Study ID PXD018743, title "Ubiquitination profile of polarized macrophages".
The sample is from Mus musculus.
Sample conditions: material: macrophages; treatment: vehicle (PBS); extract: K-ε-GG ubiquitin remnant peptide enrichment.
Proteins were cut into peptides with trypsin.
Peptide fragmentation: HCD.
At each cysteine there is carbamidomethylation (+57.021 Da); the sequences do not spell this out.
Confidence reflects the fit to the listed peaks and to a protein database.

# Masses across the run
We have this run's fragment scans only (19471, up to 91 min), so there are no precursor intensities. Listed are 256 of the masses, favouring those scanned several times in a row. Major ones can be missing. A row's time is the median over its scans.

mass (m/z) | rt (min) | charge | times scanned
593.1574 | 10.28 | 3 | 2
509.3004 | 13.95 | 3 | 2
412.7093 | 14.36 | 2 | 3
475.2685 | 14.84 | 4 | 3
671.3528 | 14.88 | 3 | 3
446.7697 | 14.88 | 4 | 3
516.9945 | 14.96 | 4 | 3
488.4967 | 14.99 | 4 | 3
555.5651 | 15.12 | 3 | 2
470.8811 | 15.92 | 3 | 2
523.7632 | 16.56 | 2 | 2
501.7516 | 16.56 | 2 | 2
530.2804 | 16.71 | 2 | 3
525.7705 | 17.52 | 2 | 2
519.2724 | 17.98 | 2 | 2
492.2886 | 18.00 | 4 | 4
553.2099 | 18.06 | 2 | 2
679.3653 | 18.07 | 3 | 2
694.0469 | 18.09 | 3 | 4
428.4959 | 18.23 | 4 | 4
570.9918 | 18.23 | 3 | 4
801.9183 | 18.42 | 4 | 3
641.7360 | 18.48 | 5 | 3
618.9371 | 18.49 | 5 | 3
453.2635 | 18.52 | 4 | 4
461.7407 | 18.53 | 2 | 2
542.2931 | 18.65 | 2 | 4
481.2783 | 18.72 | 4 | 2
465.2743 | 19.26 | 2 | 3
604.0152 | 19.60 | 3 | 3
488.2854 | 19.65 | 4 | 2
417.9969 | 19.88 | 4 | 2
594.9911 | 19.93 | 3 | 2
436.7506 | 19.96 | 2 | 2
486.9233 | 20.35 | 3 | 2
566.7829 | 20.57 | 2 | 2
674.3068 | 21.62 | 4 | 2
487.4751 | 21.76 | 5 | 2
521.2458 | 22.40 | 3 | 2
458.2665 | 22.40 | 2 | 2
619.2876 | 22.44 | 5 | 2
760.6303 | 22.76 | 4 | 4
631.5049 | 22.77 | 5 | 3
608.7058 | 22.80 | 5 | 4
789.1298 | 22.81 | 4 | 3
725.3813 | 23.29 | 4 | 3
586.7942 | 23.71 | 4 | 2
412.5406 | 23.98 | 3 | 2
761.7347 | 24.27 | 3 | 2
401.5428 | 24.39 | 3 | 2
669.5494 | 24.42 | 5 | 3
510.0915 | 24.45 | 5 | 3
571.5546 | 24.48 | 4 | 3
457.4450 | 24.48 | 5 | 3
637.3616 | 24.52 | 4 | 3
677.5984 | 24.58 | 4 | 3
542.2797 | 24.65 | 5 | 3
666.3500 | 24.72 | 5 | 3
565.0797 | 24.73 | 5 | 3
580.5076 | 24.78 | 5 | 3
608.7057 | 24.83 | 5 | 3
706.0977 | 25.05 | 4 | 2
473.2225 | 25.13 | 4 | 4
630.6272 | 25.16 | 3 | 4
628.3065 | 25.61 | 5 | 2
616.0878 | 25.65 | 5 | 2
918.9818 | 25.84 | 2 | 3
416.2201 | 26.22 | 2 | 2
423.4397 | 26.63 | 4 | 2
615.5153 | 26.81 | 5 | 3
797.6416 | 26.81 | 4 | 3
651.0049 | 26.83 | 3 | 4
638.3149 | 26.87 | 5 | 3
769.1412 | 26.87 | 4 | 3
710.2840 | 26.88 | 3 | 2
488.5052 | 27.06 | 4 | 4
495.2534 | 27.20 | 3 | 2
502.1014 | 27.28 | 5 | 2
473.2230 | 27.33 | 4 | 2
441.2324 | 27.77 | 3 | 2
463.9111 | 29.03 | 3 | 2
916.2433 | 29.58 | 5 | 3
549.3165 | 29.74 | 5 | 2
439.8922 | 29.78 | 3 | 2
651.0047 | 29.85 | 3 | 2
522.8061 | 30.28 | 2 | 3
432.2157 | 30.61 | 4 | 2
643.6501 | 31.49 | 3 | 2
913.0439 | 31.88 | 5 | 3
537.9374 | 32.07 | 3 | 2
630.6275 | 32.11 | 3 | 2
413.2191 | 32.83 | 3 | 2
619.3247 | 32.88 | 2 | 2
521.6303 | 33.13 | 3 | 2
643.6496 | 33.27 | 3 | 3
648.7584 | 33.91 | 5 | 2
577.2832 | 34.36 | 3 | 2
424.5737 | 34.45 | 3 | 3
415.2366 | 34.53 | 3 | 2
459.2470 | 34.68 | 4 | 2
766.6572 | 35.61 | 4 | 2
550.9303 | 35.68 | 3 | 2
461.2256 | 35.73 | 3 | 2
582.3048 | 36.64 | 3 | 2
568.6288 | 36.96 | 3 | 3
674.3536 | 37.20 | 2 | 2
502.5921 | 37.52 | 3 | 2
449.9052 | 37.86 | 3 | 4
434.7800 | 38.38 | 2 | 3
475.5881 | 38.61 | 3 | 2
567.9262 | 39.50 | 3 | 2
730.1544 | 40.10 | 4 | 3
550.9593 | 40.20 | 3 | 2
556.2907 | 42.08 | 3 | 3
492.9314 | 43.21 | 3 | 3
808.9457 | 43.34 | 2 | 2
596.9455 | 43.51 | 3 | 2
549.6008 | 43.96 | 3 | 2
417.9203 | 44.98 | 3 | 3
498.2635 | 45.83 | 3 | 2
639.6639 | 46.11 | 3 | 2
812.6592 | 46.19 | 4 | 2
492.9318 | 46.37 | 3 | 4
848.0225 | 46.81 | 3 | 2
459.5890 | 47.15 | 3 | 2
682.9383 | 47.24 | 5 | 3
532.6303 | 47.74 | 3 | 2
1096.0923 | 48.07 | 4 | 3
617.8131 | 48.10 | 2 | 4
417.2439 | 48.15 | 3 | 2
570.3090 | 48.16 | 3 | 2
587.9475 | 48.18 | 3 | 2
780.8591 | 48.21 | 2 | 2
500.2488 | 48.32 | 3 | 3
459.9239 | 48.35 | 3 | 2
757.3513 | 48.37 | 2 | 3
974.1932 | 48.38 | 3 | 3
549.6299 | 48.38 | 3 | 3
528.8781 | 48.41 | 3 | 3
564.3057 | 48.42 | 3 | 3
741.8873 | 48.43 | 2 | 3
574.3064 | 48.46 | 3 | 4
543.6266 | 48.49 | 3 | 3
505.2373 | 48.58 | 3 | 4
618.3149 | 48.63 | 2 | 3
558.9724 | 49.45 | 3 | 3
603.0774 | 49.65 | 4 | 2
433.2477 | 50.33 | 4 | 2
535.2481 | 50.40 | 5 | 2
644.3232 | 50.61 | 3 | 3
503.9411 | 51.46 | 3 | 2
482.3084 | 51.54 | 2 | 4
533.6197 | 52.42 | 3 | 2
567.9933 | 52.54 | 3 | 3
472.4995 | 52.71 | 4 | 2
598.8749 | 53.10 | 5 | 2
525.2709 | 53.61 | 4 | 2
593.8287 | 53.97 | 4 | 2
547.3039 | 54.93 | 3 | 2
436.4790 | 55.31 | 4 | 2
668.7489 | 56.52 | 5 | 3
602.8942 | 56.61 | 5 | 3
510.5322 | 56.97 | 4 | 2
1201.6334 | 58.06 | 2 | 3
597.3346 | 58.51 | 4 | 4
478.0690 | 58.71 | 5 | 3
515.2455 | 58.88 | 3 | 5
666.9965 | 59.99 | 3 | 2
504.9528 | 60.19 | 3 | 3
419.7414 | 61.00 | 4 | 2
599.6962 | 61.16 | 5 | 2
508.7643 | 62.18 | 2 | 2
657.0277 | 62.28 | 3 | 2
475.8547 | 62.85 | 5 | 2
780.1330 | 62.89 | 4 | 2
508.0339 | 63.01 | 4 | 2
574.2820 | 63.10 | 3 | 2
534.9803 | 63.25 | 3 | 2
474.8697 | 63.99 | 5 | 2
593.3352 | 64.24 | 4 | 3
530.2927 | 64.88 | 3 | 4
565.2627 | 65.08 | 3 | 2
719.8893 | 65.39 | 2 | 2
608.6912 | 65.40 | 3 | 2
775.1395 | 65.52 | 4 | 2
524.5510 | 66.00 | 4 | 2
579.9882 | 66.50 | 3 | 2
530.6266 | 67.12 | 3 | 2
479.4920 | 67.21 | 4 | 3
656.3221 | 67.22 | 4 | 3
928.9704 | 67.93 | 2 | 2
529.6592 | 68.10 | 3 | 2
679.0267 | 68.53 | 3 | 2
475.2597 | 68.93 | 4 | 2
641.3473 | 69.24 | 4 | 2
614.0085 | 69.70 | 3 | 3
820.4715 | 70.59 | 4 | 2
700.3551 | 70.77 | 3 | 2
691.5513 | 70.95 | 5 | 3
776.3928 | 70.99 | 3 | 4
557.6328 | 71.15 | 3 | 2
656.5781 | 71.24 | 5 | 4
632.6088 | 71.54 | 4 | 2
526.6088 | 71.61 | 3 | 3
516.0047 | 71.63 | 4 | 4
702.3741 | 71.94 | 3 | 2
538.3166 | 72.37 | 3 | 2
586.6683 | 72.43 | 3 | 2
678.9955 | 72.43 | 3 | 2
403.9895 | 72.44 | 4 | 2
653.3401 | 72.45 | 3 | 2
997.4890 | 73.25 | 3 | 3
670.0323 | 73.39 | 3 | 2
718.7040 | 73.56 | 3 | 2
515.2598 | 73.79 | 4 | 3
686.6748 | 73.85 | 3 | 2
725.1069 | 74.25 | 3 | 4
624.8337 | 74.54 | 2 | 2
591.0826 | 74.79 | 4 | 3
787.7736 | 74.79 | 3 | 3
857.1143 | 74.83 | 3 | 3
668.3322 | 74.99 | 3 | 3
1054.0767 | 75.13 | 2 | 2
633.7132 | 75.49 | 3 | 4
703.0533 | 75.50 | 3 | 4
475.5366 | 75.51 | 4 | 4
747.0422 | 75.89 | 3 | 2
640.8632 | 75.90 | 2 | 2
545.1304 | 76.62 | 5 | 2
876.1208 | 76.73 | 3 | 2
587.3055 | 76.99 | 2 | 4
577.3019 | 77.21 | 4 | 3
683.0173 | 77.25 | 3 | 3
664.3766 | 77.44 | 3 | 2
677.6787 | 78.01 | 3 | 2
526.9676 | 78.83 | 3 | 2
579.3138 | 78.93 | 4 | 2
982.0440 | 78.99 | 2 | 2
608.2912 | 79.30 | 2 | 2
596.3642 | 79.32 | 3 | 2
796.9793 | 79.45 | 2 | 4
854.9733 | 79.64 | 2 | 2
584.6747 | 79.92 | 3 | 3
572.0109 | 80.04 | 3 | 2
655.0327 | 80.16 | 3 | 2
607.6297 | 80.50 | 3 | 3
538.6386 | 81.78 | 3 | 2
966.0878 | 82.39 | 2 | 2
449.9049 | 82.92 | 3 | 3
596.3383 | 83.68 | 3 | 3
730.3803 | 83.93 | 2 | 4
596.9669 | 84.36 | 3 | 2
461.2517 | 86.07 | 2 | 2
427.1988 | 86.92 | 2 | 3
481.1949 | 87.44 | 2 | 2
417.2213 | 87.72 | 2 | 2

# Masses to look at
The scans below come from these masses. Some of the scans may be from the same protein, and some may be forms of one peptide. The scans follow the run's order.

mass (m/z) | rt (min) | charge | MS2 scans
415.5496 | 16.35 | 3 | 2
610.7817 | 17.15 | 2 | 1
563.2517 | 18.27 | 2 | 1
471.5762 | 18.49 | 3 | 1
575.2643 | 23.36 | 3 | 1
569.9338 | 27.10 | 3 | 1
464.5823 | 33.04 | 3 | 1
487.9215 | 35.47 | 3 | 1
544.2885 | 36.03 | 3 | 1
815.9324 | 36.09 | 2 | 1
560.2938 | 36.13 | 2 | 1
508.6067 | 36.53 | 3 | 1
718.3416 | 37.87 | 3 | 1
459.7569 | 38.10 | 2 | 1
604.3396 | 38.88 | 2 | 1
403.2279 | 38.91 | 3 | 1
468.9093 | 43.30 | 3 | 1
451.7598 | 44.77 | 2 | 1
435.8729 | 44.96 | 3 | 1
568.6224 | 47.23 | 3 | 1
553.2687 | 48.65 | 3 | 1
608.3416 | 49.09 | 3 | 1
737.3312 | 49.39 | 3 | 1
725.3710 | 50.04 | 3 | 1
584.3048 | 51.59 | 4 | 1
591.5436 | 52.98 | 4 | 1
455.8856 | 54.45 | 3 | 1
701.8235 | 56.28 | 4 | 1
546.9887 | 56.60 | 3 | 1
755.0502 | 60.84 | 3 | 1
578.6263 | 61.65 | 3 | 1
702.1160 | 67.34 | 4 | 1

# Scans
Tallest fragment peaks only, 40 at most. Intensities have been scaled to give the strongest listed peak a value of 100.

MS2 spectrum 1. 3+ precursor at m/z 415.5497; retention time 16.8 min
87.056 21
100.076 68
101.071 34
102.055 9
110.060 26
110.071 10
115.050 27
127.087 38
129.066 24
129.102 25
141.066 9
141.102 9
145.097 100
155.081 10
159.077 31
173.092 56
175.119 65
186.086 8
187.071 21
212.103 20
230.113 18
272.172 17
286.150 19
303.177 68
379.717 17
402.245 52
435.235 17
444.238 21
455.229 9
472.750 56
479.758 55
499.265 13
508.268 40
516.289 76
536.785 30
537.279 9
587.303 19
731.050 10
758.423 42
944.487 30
ID: ATGAGEK[GG]NVQR
Posterior probability: 0.99
Peak labels:
a2 145.10
y4 516.29
y2 303.18
y1 175.12
b2 173.09
y7++ 472.75
y3 402.25
y5 758.42
y8++ 508.27
imm(Q) 101.07
internal TG 159.08
y7 944.49
internal GA 129.07
y6++ 444.24
imm(N) 87.06
internal GE 187.07
b3-H2O 212.10
y10++ 587.30
y2-NH3 286.15
b3 230.11
y6-H2O++ 435.24
y5++ 379.72
y4-NH3 499.27
b2-H2O 155.08
imm(E) 102.06
internal TG-H2O 141.07
internal GAG 186.09

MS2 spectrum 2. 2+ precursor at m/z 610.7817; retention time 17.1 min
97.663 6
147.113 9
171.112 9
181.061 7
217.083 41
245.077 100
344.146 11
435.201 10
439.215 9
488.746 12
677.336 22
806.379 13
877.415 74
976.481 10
ID: DEVAEK[GG]CQK
Posterior probability: 0.99
Peak labels:
b2 245.08
y6 877.42
a2 217.08
y4 677.34
y5 806.38
y7++ 488.75
b3 344.15
y3 435.20
y7 976.48
y1 147.11
internal VA 171.11
y6++ 439.22

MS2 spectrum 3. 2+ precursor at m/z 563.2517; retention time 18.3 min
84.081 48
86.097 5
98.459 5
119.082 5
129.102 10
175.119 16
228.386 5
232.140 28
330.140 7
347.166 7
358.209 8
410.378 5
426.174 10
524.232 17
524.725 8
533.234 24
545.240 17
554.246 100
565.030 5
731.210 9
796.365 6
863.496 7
ID: no reliable match

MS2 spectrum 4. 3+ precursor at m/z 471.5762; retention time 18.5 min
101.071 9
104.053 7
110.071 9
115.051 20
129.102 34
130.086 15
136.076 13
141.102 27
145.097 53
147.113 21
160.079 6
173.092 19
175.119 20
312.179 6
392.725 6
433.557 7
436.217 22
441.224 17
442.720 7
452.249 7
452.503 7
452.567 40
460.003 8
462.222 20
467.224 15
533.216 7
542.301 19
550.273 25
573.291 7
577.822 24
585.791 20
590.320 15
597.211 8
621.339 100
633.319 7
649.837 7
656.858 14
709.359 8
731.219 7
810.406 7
ID: K[GG]ALDTHDQGSVK
Posterior probability: 0.90
Peak labels:
y1-H2O 129.10
y10++ 550.27
y8++ 436.22
y1 147.11
y11++ 585.79
y1-NH3 130.09
imm(Q) 101.07
imm(H) 110.07
y6 633.32

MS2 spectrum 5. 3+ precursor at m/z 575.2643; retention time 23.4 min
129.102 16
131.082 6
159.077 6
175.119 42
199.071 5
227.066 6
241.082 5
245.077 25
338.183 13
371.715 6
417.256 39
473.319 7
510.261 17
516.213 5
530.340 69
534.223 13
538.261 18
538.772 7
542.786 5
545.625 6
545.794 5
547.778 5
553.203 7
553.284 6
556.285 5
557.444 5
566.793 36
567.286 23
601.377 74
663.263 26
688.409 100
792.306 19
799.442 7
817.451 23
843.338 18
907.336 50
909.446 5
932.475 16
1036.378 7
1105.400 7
ID: KM[Oxidation]EEEEDESALK[GG]R
Posterior probability: 0.99
Peak labels:
y5 688.41
y4 601.38
y3 530.34
b7 907.34
y1 175.12
y2 417.26
b5 663.26
internal ED 245.08
y6 817.45
b6 792.31
b7-CH4SO 843.34
y7 932.48
b4 534.22
b9-H2O 1105.40
b9-H2O++ 553.20
b8 1036.38
y6-H2O 799.44
internal SA-CO 131.08
internal ED-H2O 227.07
internal SA 159.08
b4-H2O 516.21

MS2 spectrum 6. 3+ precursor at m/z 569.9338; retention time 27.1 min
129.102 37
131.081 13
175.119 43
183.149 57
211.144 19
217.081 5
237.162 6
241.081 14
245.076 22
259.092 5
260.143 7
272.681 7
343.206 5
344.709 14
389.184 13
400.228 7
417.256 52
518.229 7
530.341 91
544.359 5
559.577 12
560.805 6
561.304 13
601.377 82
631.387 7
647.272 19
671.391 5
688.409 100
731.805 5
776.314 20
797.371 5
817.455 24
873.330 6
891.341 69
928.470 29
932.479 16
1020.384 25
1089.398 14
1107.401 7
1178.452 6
Compared with scan 5, the neutral mass is about 15.99 Da lighter. Shared peaks include scan 5's y1, y2, y3, y4, y5, y6 and y7. Moved by the same mass: scan 5's b4 to 518.23, b5 to 647.27, b6 to 776.31, b7 to 891.34, b8 to 1020.38.
ID: KMEEEEDESALK[GG]R
Posterior probability: 0.99
Peak labels:
y5 688.41
y3 530.34
y4 601.38
b7 891.34
y2 417.26
y1 175.12
b8 1020.38
y6 817.46
internal ED 245.08
b6 776.31
b5 647.27
y7 932.48
y5++ 344.71
internal EE-H2O 241.08
b9-H2O 1089.40
b3 389.18
b4 518.23
y2-NH3 400.23
b2 260.14
b10 1178.45
b7-H2O 873.33
internal EE 259.09
internal ES 217.08
y5-NH3 671.39

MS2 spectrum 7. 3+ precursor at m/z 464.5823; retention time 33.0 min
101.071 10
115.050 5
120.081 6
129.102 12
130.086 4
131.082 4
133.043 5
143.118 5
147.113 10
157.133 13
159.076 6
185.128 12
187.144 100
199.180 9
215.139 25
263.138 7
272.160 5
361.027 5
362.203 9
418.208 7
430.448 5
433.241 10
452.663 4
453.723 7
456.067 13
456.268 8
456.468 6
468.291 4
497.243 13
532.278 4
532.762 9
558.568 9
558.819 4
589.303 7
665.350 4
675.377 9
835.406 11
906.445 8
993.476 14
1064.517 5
ID: TLLASACK[GG]ASQK
Posterior probability: 0.99
Peak labels:
a2 187.14
b2 215.14
y8 993.48
internal LA-CO 157.13
y8++ 497.24
y1-H2O 129.10
internal LA 185.13
y6 835.41
y1 147.11
y4 433.24
imm(Q) 101.07
y5 675.38
y9++ 532.76
y3 362.20
y7 906.45
y7++ 453.72
y6++ 418.21
y10++ 589.30
internal AS 159.08
imm(C(cam)) 133.04
y9 1064.52
internal LAS 272.16
internal AS-CO 131.08
y1-NH3 130.09

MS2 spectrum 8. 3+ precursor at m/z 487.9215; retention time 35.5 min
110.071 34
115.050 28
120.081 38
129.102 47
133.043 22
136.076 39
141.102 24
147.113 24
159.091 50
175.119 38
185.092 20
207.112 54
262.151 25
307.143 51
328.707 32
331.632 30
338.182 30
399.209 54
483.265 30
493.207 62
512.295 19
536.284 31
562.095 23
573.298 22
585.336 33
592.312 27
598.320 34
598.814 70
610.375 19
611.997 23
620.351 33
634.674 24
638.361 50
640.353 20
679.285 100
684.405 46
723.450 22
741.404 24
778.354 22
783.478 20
ID: DK[GG]KVVVWGECK
Posterior probability: 0.70
Runners-up: DKK[GG]VVVWGECK 0.25
Positional isomers that this scan does not fully resolve.
Peak labels for the leading candidate:
y5 679.29
y4 493.21
y2 307.14
imm(W) 159.09
y1-H2O 129.10
b5 684.41
b4 585.34
y5-NH3++ 331.63
y1 147.11
y6 778.35
imm(C(cam)) 133.04
b6 783.48

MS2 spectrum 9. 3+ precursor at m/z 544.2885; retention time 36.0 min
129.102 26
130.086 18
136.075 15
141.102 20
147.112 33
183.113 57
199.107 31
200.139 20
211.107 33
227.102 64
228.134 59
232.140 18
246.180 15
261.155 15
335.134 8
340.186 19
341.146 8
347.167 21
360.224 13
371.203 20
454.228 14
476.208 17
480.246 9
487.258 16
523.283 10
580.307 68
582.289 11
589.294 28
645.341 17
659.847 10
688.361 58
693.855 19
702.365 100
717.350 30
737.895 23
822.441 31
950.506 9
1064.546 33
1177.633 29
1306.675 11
ID: INPELNQK[GG]GYNVK
Posterior probability: 0.99
Peak labels:
y11++ 702.37
y5 580.31
internal PE 227.10
b2 228.13
y8 1064.55
b2-NH3 211.11
y1 147.11
internal PE-CO 199.11
y6 822.44
y9 1177.63
y1-H2O 129.10
internal QK[GG] 371.20
a2 200.14
y11-NH3++ 693.86
internal PEL 340.19
y1-NH3 130.09
y2 246.18
imm(Y) 136.08
b4 454.23
y3 360.22
internal PELNQ 582.29
y10 1306.68
y4 523.28
y7 950.51
internal GYN 335.13
internal NPE 341.15

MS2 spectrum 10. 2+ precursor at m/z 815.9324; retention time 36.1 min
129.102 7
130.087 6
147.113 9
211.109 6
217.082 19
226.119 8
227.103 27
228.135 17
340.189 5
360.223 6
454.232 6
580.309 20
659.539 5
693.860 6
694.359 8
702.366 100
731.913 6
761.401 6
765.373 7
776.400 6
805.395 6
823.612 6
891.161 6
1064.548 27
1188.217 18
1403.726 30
Same neutral mass as scan 9, in a different charge state and at about the same time. Recurring here: that scan's b2, b4, y1, y3, y5, y8 and y11++.
ID: INPELNQK[GG]GYNVK
Posterior probability: 0.99
Peak labels:
y11++ 702.37
y11 1403.73
y8 1064.55
internal PE 227.10
y5 580.31
b2 228.14
y1 147.11
y11-NH3++ isotope 694.36
y1-H2O 129.10
y3 360.22
y11-NH3++ 693.86
b2-NH3 211.11
y1-NH3 130.09
b4 454.23
internal PEL 340.19

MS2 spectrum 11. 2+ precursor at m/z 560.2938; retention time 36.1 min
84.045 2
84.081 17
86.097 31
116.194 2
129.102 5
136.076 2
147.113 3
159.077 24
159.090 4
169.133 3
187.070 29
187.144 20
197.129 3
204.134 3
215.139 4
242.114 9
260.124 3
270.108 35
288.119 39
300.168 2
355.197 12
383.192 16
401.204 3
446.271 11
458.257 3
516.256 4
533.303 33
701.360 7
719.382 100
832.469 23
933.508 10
ID: DATIWSK[GG]GK
Posterior probability: 0.99
Peak labels:
y5 719.38
b3 288.12
b3-H2O 270.11
y4 533.30
imm(L/I) 86.10
b2 187.07
a2 159.08
y6 832.47
internal TI-CO 187.14
imm(K-NH3) 84.08
b4-H2O 383.19
y3 446.27
y7 933.51
y1-H2O 129.10
internal WSK[GG] 516.26
internal TI 215.14
imm(W) 159.09
a3 260.12
b4 401.20
y7-H2O++ 458.26
y1 147.11
y2 204.13
internal TI-H2O 197.13
internal IW 300.17

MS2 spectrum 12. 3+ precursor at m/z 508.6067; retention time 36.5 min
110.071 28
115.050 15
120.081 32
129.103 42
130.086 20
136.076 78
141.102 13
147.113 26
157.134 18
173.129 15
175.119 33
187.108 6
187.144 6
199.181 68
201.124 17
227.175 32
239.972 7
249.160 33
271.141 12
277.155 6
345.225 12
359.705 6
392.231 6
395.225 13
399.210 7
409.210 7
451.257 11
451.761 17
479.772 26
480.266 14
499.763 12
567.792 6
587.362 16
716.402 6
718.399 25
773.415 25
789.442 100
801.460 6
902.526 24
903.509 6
ID: no reliable match

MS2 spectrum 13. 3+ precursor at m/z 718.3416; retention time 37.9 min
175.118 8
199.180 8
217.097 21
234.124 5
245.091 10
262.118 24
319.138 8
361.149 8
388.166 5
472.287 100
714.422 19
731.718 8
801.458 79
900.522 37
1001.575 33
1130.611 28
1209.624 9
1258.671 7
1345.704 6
ID: FNGSSEDASQETVSK[GG]PSLR
Posterior probability: 0.99
Peak labels:
y4 472.29
y6 801.46
y7 900.52
y8 1001.58
y9 1130.61
b2 262.12
y5 714.42
b2-NH3 245.09
b3 319.14
y1 175.12
y10 1258.67
y11 1345.70
a2 234.12

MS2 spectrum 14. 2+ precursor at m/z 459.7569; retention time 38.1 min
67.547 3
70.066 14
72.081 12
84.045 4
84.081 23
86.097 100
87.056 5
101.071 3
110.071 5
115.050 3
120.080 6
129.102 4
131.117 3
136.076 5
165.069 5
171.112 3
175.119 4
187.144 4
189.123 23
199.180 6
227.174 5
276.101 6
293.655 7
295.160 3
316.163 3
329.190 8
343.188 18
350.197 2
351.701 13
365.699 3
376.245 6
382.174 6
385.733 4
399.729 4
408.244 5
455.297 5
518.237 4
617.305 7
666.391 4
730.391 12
ID: M[Oxidation]QK[GG]VLLG
Posterior probability: 0.98
Peak labels:
imm(L/I) 86.10
y2 189.12
imm(V) 72.08
b5 730.39
b4 617.31
internal LL-CO 199.18
b2 276.10
internal LL 227.17
internal K[GG]VL 455.30
imm(Q-NH3) 84.05
b3 518.24
b5-CH4SO 666.39
imm(Q) 101.07
b5++ 365.70
y2-H2O 171.11

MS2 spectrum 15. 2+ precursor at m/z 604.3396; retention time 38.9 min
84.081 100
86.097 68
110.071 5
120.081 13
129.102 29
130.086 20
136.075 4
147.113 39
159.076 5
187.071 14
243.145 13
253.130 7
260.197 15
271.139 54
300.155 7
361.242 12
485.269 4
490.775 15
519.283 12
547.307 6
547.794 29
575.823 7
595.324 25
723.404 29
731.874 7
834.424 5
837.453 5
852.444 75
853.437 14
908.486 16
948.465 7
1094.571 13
ID: LK[GG]ENTFTIK
Posterior probability: 0.99
Peak labels:
imm(K-NH3) 84.08
y7 852.44
imm(L/I) 86.10
y1 147.11
y6 723.40
y1-H2O 129.10
y8++ 547.79
precursor-H2O++ 595.32
y1-NH3 130.09
y2 260.20
y8 1094.57
imm(F) 120.08
y3 361.24
b7 948.47
y7-H2O 834.42
b3 485.27

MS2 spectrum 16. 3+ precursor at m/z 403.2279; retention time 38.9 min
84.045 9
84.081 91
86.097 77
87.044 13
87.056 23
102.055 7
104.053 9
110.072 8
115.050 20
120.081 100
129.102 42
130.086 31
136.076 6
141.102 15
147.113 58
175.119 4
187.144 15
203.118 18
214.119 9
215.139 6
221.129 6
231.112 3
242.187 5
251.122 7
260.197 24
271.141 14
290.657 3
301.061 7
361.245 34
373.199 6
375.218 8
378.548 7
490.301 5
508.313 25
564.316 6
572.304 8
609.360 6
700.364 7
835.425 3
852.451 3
The same neutral mass as scan 15, in a different charge state and at about the same time. Shared peaks include that scan's y1, y2, y3 and y7.
ID: LK[GG]ENTFTIK
Posterior probability: 0.99
Peak labels:
imm(F) 120.08
imm(K-NH3) 84.08
imm(L/I) 86.10
y1 147.11
y1-H2O 129.10
y3 361.25
y1-NH3 130.09
y4 508.31
y2 260.20
imm(N) 87.06
internal TI-CO 187.14
imm(E-H2O) 84.05
imm(E) 102.06
b5 700.36
internal TI 215.14
y5 609.36
y2-H2O 242.19
y4-H2O 490.30
y7 852.45
y7-NH3 835.43

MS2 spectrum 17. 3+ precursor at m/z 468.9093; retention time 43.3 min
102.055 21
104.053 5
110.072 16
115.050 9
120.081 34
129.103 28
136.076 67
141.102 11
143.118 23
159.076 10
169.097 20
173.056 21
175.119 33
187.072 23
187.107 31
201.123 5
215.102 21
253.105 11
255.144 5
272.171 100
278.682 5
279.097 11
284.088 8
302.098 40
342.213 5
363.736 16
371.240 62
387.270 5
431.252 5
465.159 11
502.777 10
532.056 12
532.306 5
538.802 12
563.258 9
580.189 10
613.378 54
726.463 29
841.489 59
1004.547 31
ID: VDGEYDLK[GG]VPR
Posterior probability: 0.99
Peak labels:
y2 272.17
imm(Y) 136.08
y3 371.24
y6 841.49
y4 613.38
internal DGE 302.10
y1 175.12
y7 1004.55
a2 187.11
y5 726.46
internal GE 187.07
b2 215.10
imm(E) 102.06
internal DG 173.06
y5++ 363.74
internal YD 279.10
internal DGEY 465.16
internal GE-CO 159.08
y7++ 502.78
internal DGE-H2O 284.09
y2-NH3 255.14
internal K[GG]V 342.21

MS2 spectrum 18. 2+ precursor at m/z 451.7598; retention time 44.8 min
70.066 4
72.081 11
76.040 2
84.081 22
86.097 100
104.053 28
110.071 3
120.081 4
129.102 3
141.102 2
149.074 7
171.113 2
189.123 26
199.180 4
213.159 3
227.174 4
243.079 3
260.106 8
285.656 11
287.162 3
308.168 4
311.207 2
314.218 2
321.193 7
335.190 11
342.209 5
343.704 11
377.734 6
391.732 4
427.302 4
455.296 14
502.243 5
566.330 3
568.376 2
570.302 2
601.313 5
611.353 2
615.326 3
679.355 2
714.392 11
Against scan 14, this peptide measures about 15.99 Da lighter. Shared peaks include scan 14's y2. Moved by the same mass: that scan's b2 to 260.11, b3 to 502.24, b4 to 601.31, b5 to 714.39.
ID: MQK[GG]VLLG
Posterior probability: 0.99
Peak labels:
imm(L/I) 86.10
imm(M) 104.05
y2 189.12
internal K[GG]VL 455.30
imm(V) 72.08
b5 714.39
b2 260.11
b4 601.31
b3 502.24
internal LL 227.17
internal LL-CO 199.18
internal VL 213.16
b2-NH3 243.08
y2-H2O 171.11
y1 76.04

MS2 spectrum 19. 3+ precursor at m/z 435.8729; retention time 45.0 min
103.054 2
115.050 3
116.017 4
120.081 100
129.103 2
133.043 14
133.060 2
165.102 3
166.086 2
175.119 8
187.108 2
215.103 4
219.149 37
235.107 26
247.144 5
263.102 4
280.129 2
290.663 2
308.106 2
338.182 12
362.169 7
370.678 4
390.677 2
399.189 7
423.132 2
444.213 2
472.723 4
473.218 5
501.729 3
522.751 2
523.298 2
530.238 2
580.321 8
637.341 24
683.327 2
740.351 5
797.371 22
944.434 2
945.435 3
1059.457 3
ID: FVDFCGK[GG]YR
Posterior probability: 0.99
Peak labels:
imm(F) 120.08
a2 219.15
internal DF-CO 235.11
y4 637.34
y5 797.37
imm(C(cam)) 133.04
y2 338.18
y3 580.32
y1 175.12
y5++ 399.19
b3 362.17
b2 247.14
internal DF 263.10
y6++ 472.72
internal VD 215.10
y7 1059.46
y5-NH3++ 390.68
y6 944.43
internal DFC 423.13
internal VD-CO 187.11
internal FC 308.11
y3++ 290.66
y7++ 530.24

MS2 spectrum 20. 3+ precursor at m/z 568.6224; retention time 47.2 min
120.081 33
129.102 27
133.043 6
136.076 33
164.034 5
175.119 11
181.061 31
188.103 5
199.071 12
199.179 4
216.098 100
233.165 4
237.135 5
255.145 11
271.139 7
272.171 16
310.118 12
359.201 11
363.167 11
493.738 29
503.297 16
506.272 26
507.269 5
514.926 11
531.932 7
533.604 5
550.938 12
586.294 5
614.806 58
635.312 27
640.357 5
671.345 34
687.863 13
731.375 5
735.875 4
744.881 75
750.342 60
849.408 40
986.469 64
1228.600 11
ID: SQFLK[GG]HVDEFSPR
Posterior probability: 0.99
Peak labels:
b2 216.10
y11++ 744.88
y8 986.47
y6 750.34
y9++ 614.81
y7 849.41
y10++ 671.35
imm(F) 120.08
y8++ 493.74
y5 635.31
y4 506.27
y2 272.17
internal FLK[GG] 503.30
b2-NH3 199.07
y3 359.20
b3 363.17
y2-NH3 255.15
y9 1228.60
y1 175.12
internal HV 237.14
internal FLK[GG]H 640.36
a2 188.10
y11-H2O++ 735.88

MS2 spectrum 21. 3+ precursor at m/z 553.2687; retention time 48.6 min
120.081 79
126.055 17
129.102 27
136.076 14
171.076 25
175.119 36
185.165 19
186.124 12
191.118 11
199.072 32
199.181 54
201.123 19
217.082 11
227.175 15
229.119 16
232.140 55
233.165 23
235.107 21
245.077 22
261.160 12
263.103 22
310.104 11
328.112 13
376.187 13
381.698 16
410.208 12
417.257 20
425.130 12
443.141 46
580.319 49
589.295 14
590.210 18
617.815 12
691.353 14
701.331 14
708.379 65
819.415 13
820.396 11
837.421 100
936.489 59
ID: ESEDFIVEQYK[GG]R selected as M+1
Posterior probability: 0.99
Peak labels:
y5 837.42
imm(F) 120.08
y4 708.38
y6 936.49
y3 580.32
b4-H2O 443.14
y1 175.12
b2-H2O 199.07
internal FI-CO 233.17
internal DF 263.10
internal ED 245.08
internal DF-CO 235.11
y2 417.26
internal VE-CO 201.12
b5-H2O 590.21
internal VE 229.12
imm(Y) 136.08
y4-NH3 691.35
b3-H2O 328.11
internal DFI 376.19
y5-H2O 819.42
internal FI 261.16
y5-H2O++ 410.21
b2 217.08
y5-NH3 820.40

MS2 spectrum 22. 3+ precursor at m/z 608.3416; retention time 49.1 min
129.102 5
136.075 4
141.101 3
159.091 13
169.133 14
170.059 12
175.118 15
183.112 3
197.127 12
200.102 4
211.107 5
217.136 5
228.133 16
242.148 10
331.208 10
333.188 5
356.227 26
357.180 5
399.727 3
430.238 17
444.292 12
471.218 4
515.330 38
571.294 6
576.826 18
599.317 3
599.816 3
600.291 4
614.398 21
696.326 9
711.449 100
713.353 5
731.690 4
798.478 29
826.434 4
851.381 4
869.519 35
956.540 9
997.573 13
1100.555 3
ID: LNENK[GG]LQASPVALGVR
Posterior probability: 0.99
Peak labels:
y7 711.45
y5 515.33
y9 869.52
y8 798.48
y7++ 356.23
y6 614.40
b2 228.13
y1 175.12
internal PV-CO 169.13
y10 997.57
y4 444.29
internal PV 197.13
y3 331.21
internal LQ 242.15
b5-NH3 696.33
b5 713.35
b2-NH3 211.11
b3 357.18
b4 471.22
internal QA 200.10
b6 826.43
internal ENK[GG]L 599.32

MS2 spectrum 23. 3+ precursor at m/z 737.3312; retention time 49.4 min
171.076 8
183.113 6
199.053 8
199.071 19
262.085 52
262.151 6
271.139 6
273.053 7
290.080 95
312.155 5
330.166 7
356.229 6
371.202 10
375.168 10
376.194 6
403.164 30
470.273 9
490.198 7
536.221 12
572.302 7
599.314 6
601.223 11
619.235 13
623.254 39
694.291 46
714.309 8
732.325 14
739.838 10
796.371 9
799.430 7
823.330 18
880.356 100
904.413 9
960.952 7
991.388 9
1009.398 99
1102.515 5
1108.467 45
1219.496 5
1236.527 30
ID: CEISELK[GG]QVEGEASCNSR
Posterior probability: 0.99
Peak labels:
y8 880.36
y9 1009.40
b2 290.08
a2 262.09
y6 694.29
y10 1108.47
y5 623.25
y11 1236.53
b3 403.16
y7 823.33
b6 732.33
b5 619.24
y4 536.22
b5-H2O 601.22
internal K[GG]Q 371.20
y12++ 739.84
a3 375.17
y9-H2O 991.39
internal K[GG]QV 470.27
y15++ 904.41
y13++ 796.37
b6-H2O 714.31
internal EIS 330.17
internal SELK[GG] 572.30
b4 490.20
y16++ 960.95
y2 262.15
y3 376.19
internal K[GG]QVE 599.31
internal LK[GG] 356.23
internal EIS-H2O 312.16
y11-NH3 1219.50
b8 1102.52

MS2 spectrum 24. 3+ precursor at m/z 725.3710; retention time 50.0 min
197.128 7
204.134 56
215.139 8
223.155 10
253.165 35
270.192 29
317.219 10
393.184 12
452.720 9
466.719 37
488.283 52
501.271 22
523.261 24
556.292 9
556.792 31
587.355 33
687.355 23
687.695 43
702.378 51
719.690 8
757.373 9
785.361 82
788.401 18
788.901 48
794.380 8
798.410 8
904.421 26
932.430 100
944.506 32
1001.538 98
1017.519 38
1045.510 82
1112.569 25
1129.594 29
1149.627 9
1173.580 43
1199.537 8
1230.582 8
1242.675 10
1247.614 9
ID: LRPECEFLQGK[GG]DVGNIGK
Posterior probability: 0.99
Peak labels:
b7 932.43
y9 1001.54
b8 1045.51
b6 785.36
y2 204.13
y5 488.28
y7 702.38
b9 1173.58
a8 1017.52
b7++ 466.72
b2-NH3 253.17
y6 587.36
y8 944.51
y10-NH3++ 556.79
b2 270.19
y10 1129.59
y10-NH3 1112.57
b8++ 523.26
y9++ 501.27
b6++ 393.18
y11 1242.68
y3 317.22
y10-H2O++ 556.29
b10 1230.58
b12++ 794.38
precursor-NH3+++ 719.69

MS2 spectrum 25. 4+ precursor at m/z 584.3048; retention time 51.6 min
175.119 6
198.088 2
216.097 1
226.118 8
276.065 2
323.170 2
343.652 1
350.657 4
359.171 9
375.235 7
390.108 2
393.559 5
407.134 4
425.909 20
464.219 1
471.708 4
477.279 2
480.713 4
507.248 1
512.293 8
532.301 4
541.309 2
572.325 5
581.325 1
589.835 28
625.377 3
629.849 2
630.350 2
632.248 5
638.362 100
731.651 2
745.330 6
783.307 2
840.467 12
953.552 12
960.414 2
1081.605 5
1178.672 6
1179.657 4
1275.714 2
ID: CDNK[GG]IQSVPPQLSQLHSLR
Posterior probability: 0.99
Peak labels:
y11++ 638.36
y10++ 589.84
y11+++ 425.91
y8 953.55
y7 840.47
internal PQ 226.12
y4 512.29
y3 375.24
y10 1178.67
y1 175.12
b5 745.33
y10+++ 393.56
y9 1081.61
b4 632.25
b7-H2O++ 471.71
y9-H2O++ 532.30
b7++ 480.71
y5 625.38
internal QS-H2O 198.09
b3 390.11
y11-NH3++ isotope 630.35
b2 276.07
y9++ 541.31
y11 1275.71
y11-NH3++ 629.85
b7 960.41
y8++ 477.28
internal PPQ 323.17
y10-NH3++ 581.33
internal QS 216.10

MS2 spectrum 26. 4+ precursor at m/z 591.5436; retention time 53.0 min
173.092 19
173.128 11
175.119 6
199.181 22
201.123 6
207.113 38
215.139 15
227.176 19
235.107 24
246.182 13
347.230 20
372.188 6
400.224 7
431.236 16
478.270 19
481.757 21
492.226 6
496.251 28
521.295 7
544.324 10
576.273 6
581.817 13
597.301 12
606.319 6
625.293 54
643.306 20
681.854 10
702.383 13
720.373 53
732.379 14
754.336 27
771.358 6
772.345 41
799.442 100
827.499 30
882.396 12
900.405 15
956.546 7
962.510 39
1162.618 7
ID: ELRDEEQTAESIK[GG]NQMTVK
Posterior probability: 0.99
Peak labels:
b5-H2O 625.29
y6 720.37
b6 772.35
y7 962.51
b4-H2O 496.25
b6-H2O 754.34
y7++ 481.76
y3 347.23
b5 643.31
internal TA 173.09
y4 478.27
b7 900.41
a2 215.14
y12++ 732.38
y2 246.18
y9++ 581.82
b7-H2O 882.40
internal SI-CO 173.13
y11++ 681.85
y9 1162.62
internal SI 201.12
b8-H2O++ 492.23
y5 606.32

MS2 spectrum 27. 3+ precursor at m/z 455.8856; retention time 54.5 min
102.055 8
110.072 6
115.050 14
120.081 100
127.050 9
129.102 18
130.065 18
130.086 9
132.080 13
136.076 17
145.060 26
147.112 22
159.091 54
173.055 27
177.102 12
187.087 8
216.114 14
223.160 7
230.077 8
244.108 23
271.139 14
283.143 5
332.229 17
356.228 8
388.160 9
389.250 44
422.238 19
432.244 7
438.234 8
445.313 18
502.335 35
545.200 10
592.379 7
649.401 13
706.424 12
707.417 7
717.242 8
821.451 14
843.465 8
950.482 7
ID: no reliable match

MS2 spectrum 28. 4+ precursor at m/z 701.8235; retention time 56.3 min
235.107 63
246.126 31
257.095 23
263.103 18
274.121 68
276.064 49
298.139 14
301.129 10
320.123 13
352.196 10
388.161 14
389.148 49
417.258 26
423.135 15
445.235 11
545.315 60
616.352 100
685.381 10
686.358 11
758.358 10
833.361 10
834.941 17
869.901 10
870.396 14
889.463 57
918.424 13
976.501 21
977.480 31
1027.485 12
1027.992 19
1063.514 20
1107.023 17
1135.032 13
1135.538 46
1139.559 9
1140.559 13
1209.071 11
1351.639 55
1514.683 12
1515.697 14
ID: LCDFGSATTISHYPDYSWSAQK[GG]R
Posterior probability: 0.99
Peak labels:
y4 616.35
b2 274.12
internal DF-CO 235.11
y3 545.32
y6 889.46
y10 1351.64
b3 389.15
internal CD 276.06
a2 246.13
y2 417.26
y7 976.50
y16++ isotope 1027.99
internal DF 263.10
internal CDF 423.14
internal SHY 388.16
y13++ isotope 870.40
internal DFG 320.12
y8 isotope 1140.56
y19++ 1135.03
y16++ 1027.49
y6++ 445.24
y5-NH3 686.36
y5++ 352.20
y13++ 869.90
y5-H2O 685.38
internal HY 301.13
b15++ 833.36
y8 1139.56

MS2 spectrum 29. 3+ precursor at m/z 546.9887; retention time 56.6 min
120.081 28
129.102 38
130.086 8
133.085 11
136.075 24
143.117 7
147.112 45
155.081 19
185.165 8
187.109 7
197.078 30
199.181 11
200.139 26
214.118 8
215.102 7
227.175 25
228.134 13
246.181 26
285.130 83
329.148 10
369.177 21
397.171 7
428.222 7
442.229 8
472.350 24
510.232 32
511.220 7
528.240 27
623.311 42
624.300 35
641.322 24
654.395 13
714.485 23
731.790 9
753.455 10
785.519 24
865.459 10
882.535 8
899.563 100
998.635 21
ID: QADVNLVNAK[GG]LLVK
Posterior probability: 0.99
Peak labels:
y7 899.56
y1 147.11
b6-H2O 623.31
y1-H2O 129.10
b6-NH3 624.30
b5-H2O 510.23
b5 528.24
y2 246.18
internal NL-CO 200.14
internal LL 227.18
y6 785.52
b6 641.32
y4 472.35
y5 714.49
y8 998.64
internal NL 228.13
y11-NH3++ 654.40
internal LL-CO 199.18
y1-NH3 130.09
internal DVNL 442.23
y7-NH3 882.54
internal VN 214.12
internal DV 215.10
internal NAK[GG] 428.22
b5-NH3 511.22
internal DV-CO 187.11
b4-NH3 397.17

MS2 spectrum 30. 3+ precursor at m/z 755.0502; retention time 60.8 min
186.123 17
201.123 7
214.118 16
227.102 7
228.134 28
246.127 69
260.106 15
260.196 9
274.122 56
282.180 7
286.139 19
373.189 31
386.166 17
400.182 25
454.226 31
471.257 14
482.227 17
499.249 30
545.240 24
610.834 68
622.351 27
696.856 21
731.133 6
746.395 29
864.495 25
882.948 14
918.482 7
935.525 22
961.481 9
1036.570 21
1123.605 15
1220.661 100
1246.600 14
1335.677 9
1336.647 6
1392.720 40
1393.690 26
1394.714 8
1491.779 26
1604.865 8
ID: GDINVCIVGDPSTAK[GG]SQFLK
Posterior probability: 0.99
Peak labels:
y10 1220.66
internal CI-CO 246.13
y10++ 610.83
internal CI 274.12
y12 1392.72
internal VCI 373.19
b5 499.25
y13++ 746.40
internal IN 228.13
y5 622.35
y13 1491.78
y6 864.50
b4 400.18
y7 935.53
y8 1036.57
y12++ 696.86
b3 286.14
internal NV-CO 186.12
b5-NH3 482.23
internal NV 214.12
internal VC 260.11
y9 1123.61
a5 471.26
y15++ 882.95
y2 260.20
y11 1335.68
y14 1604.87

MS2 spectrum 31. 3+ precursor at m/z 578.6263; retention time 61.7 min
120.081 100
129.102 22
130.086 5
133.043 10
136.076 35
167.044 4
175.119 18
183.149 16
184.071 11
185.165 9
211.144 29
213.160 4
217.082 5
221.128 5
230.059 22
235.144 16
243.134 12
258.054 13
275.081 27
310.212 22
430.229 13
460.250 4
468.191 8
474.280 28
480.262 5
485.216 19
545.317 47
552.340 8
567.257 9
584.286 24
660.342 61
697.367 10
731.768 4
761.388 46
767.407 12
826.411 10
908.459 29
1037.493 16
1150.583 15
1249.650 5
ID: CNPLVLEFTDAGK[GG]R
Posterior probability: 0.99
Peak labels:
imm(F) 120.08
y5 660.34
y4 545.32
y6 761.39
internal PL 211.14
y7 908.46
y3 474.28
b2 275.08
b5 584.29
internal PLV 310.21
b4 485.22
y1 175.12
y8 1037.49
internal PL-CO 183.15
y9 1150.58
b2-NH3 258.05
internal LE 243.13
a1 133.04
b6 697.37
b7 826.41
internal LV-CO 185.17
b5-NH3 567.26
b4-NH3 468.19
internal PLVLE 552.34
y10 1249.65
internal TD 217.08
internal LV 213.16

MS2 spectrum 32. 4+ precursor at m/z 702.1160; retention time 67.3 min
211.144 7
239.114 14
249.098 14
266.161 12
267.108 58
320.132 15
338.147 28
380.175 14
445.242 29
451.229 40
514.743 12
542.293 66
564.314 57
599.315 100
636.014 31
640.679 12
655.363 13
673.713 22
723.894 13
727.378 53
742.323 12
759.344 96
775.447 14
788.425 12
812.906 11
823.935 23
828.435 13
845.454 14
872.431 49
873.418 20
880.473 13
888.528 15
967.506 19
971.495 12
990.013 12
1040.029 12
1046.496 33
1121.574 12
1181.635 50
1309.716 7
ID: no peptide assigned

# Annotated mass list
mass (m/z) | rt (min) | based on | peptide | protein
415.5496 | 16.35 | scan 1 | ATGAGEK[GG]NVQR | Abraxas1
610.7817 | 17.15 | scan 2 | DEVAEK[GG]CQK | Mcm6
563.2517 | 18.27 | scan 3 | unknown | -
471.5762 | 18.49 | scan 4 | K[GG]ALDTHDQGSVK | Abraxas1
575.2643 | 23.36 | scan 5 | KM[Oxidation]EEEEDESALK[GG]R | Mcm6
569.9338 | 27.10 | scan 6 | KMEEEEDESALK[GG]R | Mcm6
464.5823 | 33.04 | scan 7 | TLLASACK[GG]ASQK | Elp2
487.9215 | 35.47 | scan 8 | DK[GG]KVVVWGECK (site uncertain) | Elp2
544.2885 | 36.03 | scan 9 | INPELNQK[GG]GYNVK | Map2k3
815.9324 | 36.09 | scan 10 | INPELNQK[GG]GYNVK | Map2k3
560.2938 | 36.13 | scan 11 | DATIWSK[GG]GK | Ahsa2
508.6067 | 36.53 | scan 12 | unknown | -
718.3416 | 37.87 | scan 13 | FNGSSEDASQETVSK[GG]PSLR | Mcm6
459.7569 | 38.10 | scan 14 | M[Oxidation]QK[GG]VLLG | Lrrc58
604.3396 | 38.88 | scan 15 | LK[GG]ENTFTIK | Elp2
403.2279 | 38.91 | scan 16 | LK[GG]ENTFTIK | Elp2
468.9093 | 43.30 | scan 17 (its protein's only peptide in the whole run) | VDGEYDLK[GG]VPR | Vps33b (rests on one peptide)
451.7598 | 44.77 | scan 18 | MQK[GG]VLLG | Lrrc58
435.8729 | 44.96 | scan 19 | FVDFCGK[GG]YR | Lrrc58
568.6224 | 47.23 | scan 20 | SQFLK[GG]HVDEFSPR | Mcm6
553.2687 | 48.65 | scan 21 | ESEDFIVEQYK[GG]R selected as M+1 | Mcm6
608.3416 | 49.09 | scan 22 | LNENK[GG]LQASPVALGVR | Ahsa2
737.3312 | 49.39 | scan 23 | CEISELK[GG]QVEGEASCNSR | Ahsa2
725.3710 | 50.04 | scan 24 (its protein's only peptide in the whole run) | LRPECEFLQGK[GG]DVGNIGK | Naip1 (or a close relative) (rests on one peptide)
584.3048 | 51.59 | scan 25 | CDNK[GG]IQSVPPQLSQLHSLR | Lrrc58
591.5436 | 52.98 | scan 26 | ELRDEEQTAESIK[GG]NQMTVK | Mcm6
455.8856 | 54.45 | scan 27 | unknown | -
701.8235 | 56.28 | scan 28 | LCDFGSATTISHYPDYSWSAQK[GG]R | Gak
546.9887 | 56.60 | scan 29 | QADVNLVNAK[GG]LLVK | Phgdh
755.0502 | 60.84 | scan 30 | GDINVCIVGDPSTAK[GG]SQFLK | Mcm6
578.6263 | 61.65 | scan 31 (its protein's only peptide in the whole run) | CNPLVLEFTDAGK[GG]R | env (rests on one peptide)
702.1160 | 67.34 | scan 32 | unknown | -

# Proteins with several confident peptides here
- Scans 1 and 4: 2 peptides of BRCA1-A complex subunit Abraxas 1 (Abraxas1, Q8BPZ8). These scans cover residues 261-271 and 346-357 of its 407 residues.
- Scans 2, 5, 6, 13, 20, 21, 26 and 30: 7 peptides of DNA replication licensing factor MCM6 (Mcm6, P97311). These scans cover residues 20-28, 314-332, 388-415, 589-600, 696-714 and 733-745 of its 821 residues.
- Scans 7, 8, 15 and 16: 3 peptides of Elongator complex protein 2 (Elp2, Q91WG4). These scans cover residues 254-262, 580-591 and 690-700 of its 831 residues.
- Scans 11, 22 and 23: 3 peptides of Activator of 90 kDa heat shock protein ATPase homolog 2 (Ahsa2, Q8N9S3). These scans cover residues 31-39, 56-73 and 181-196 of its 331 residues.
- Scans 14, 18, 19 and 25: 3 peptides of Leucine-rich repeat-containing protein 58 (Lrrc58, Q3UGP9). These scans cover residues 192-210, 310-318 and 360-366 of its 366 residues.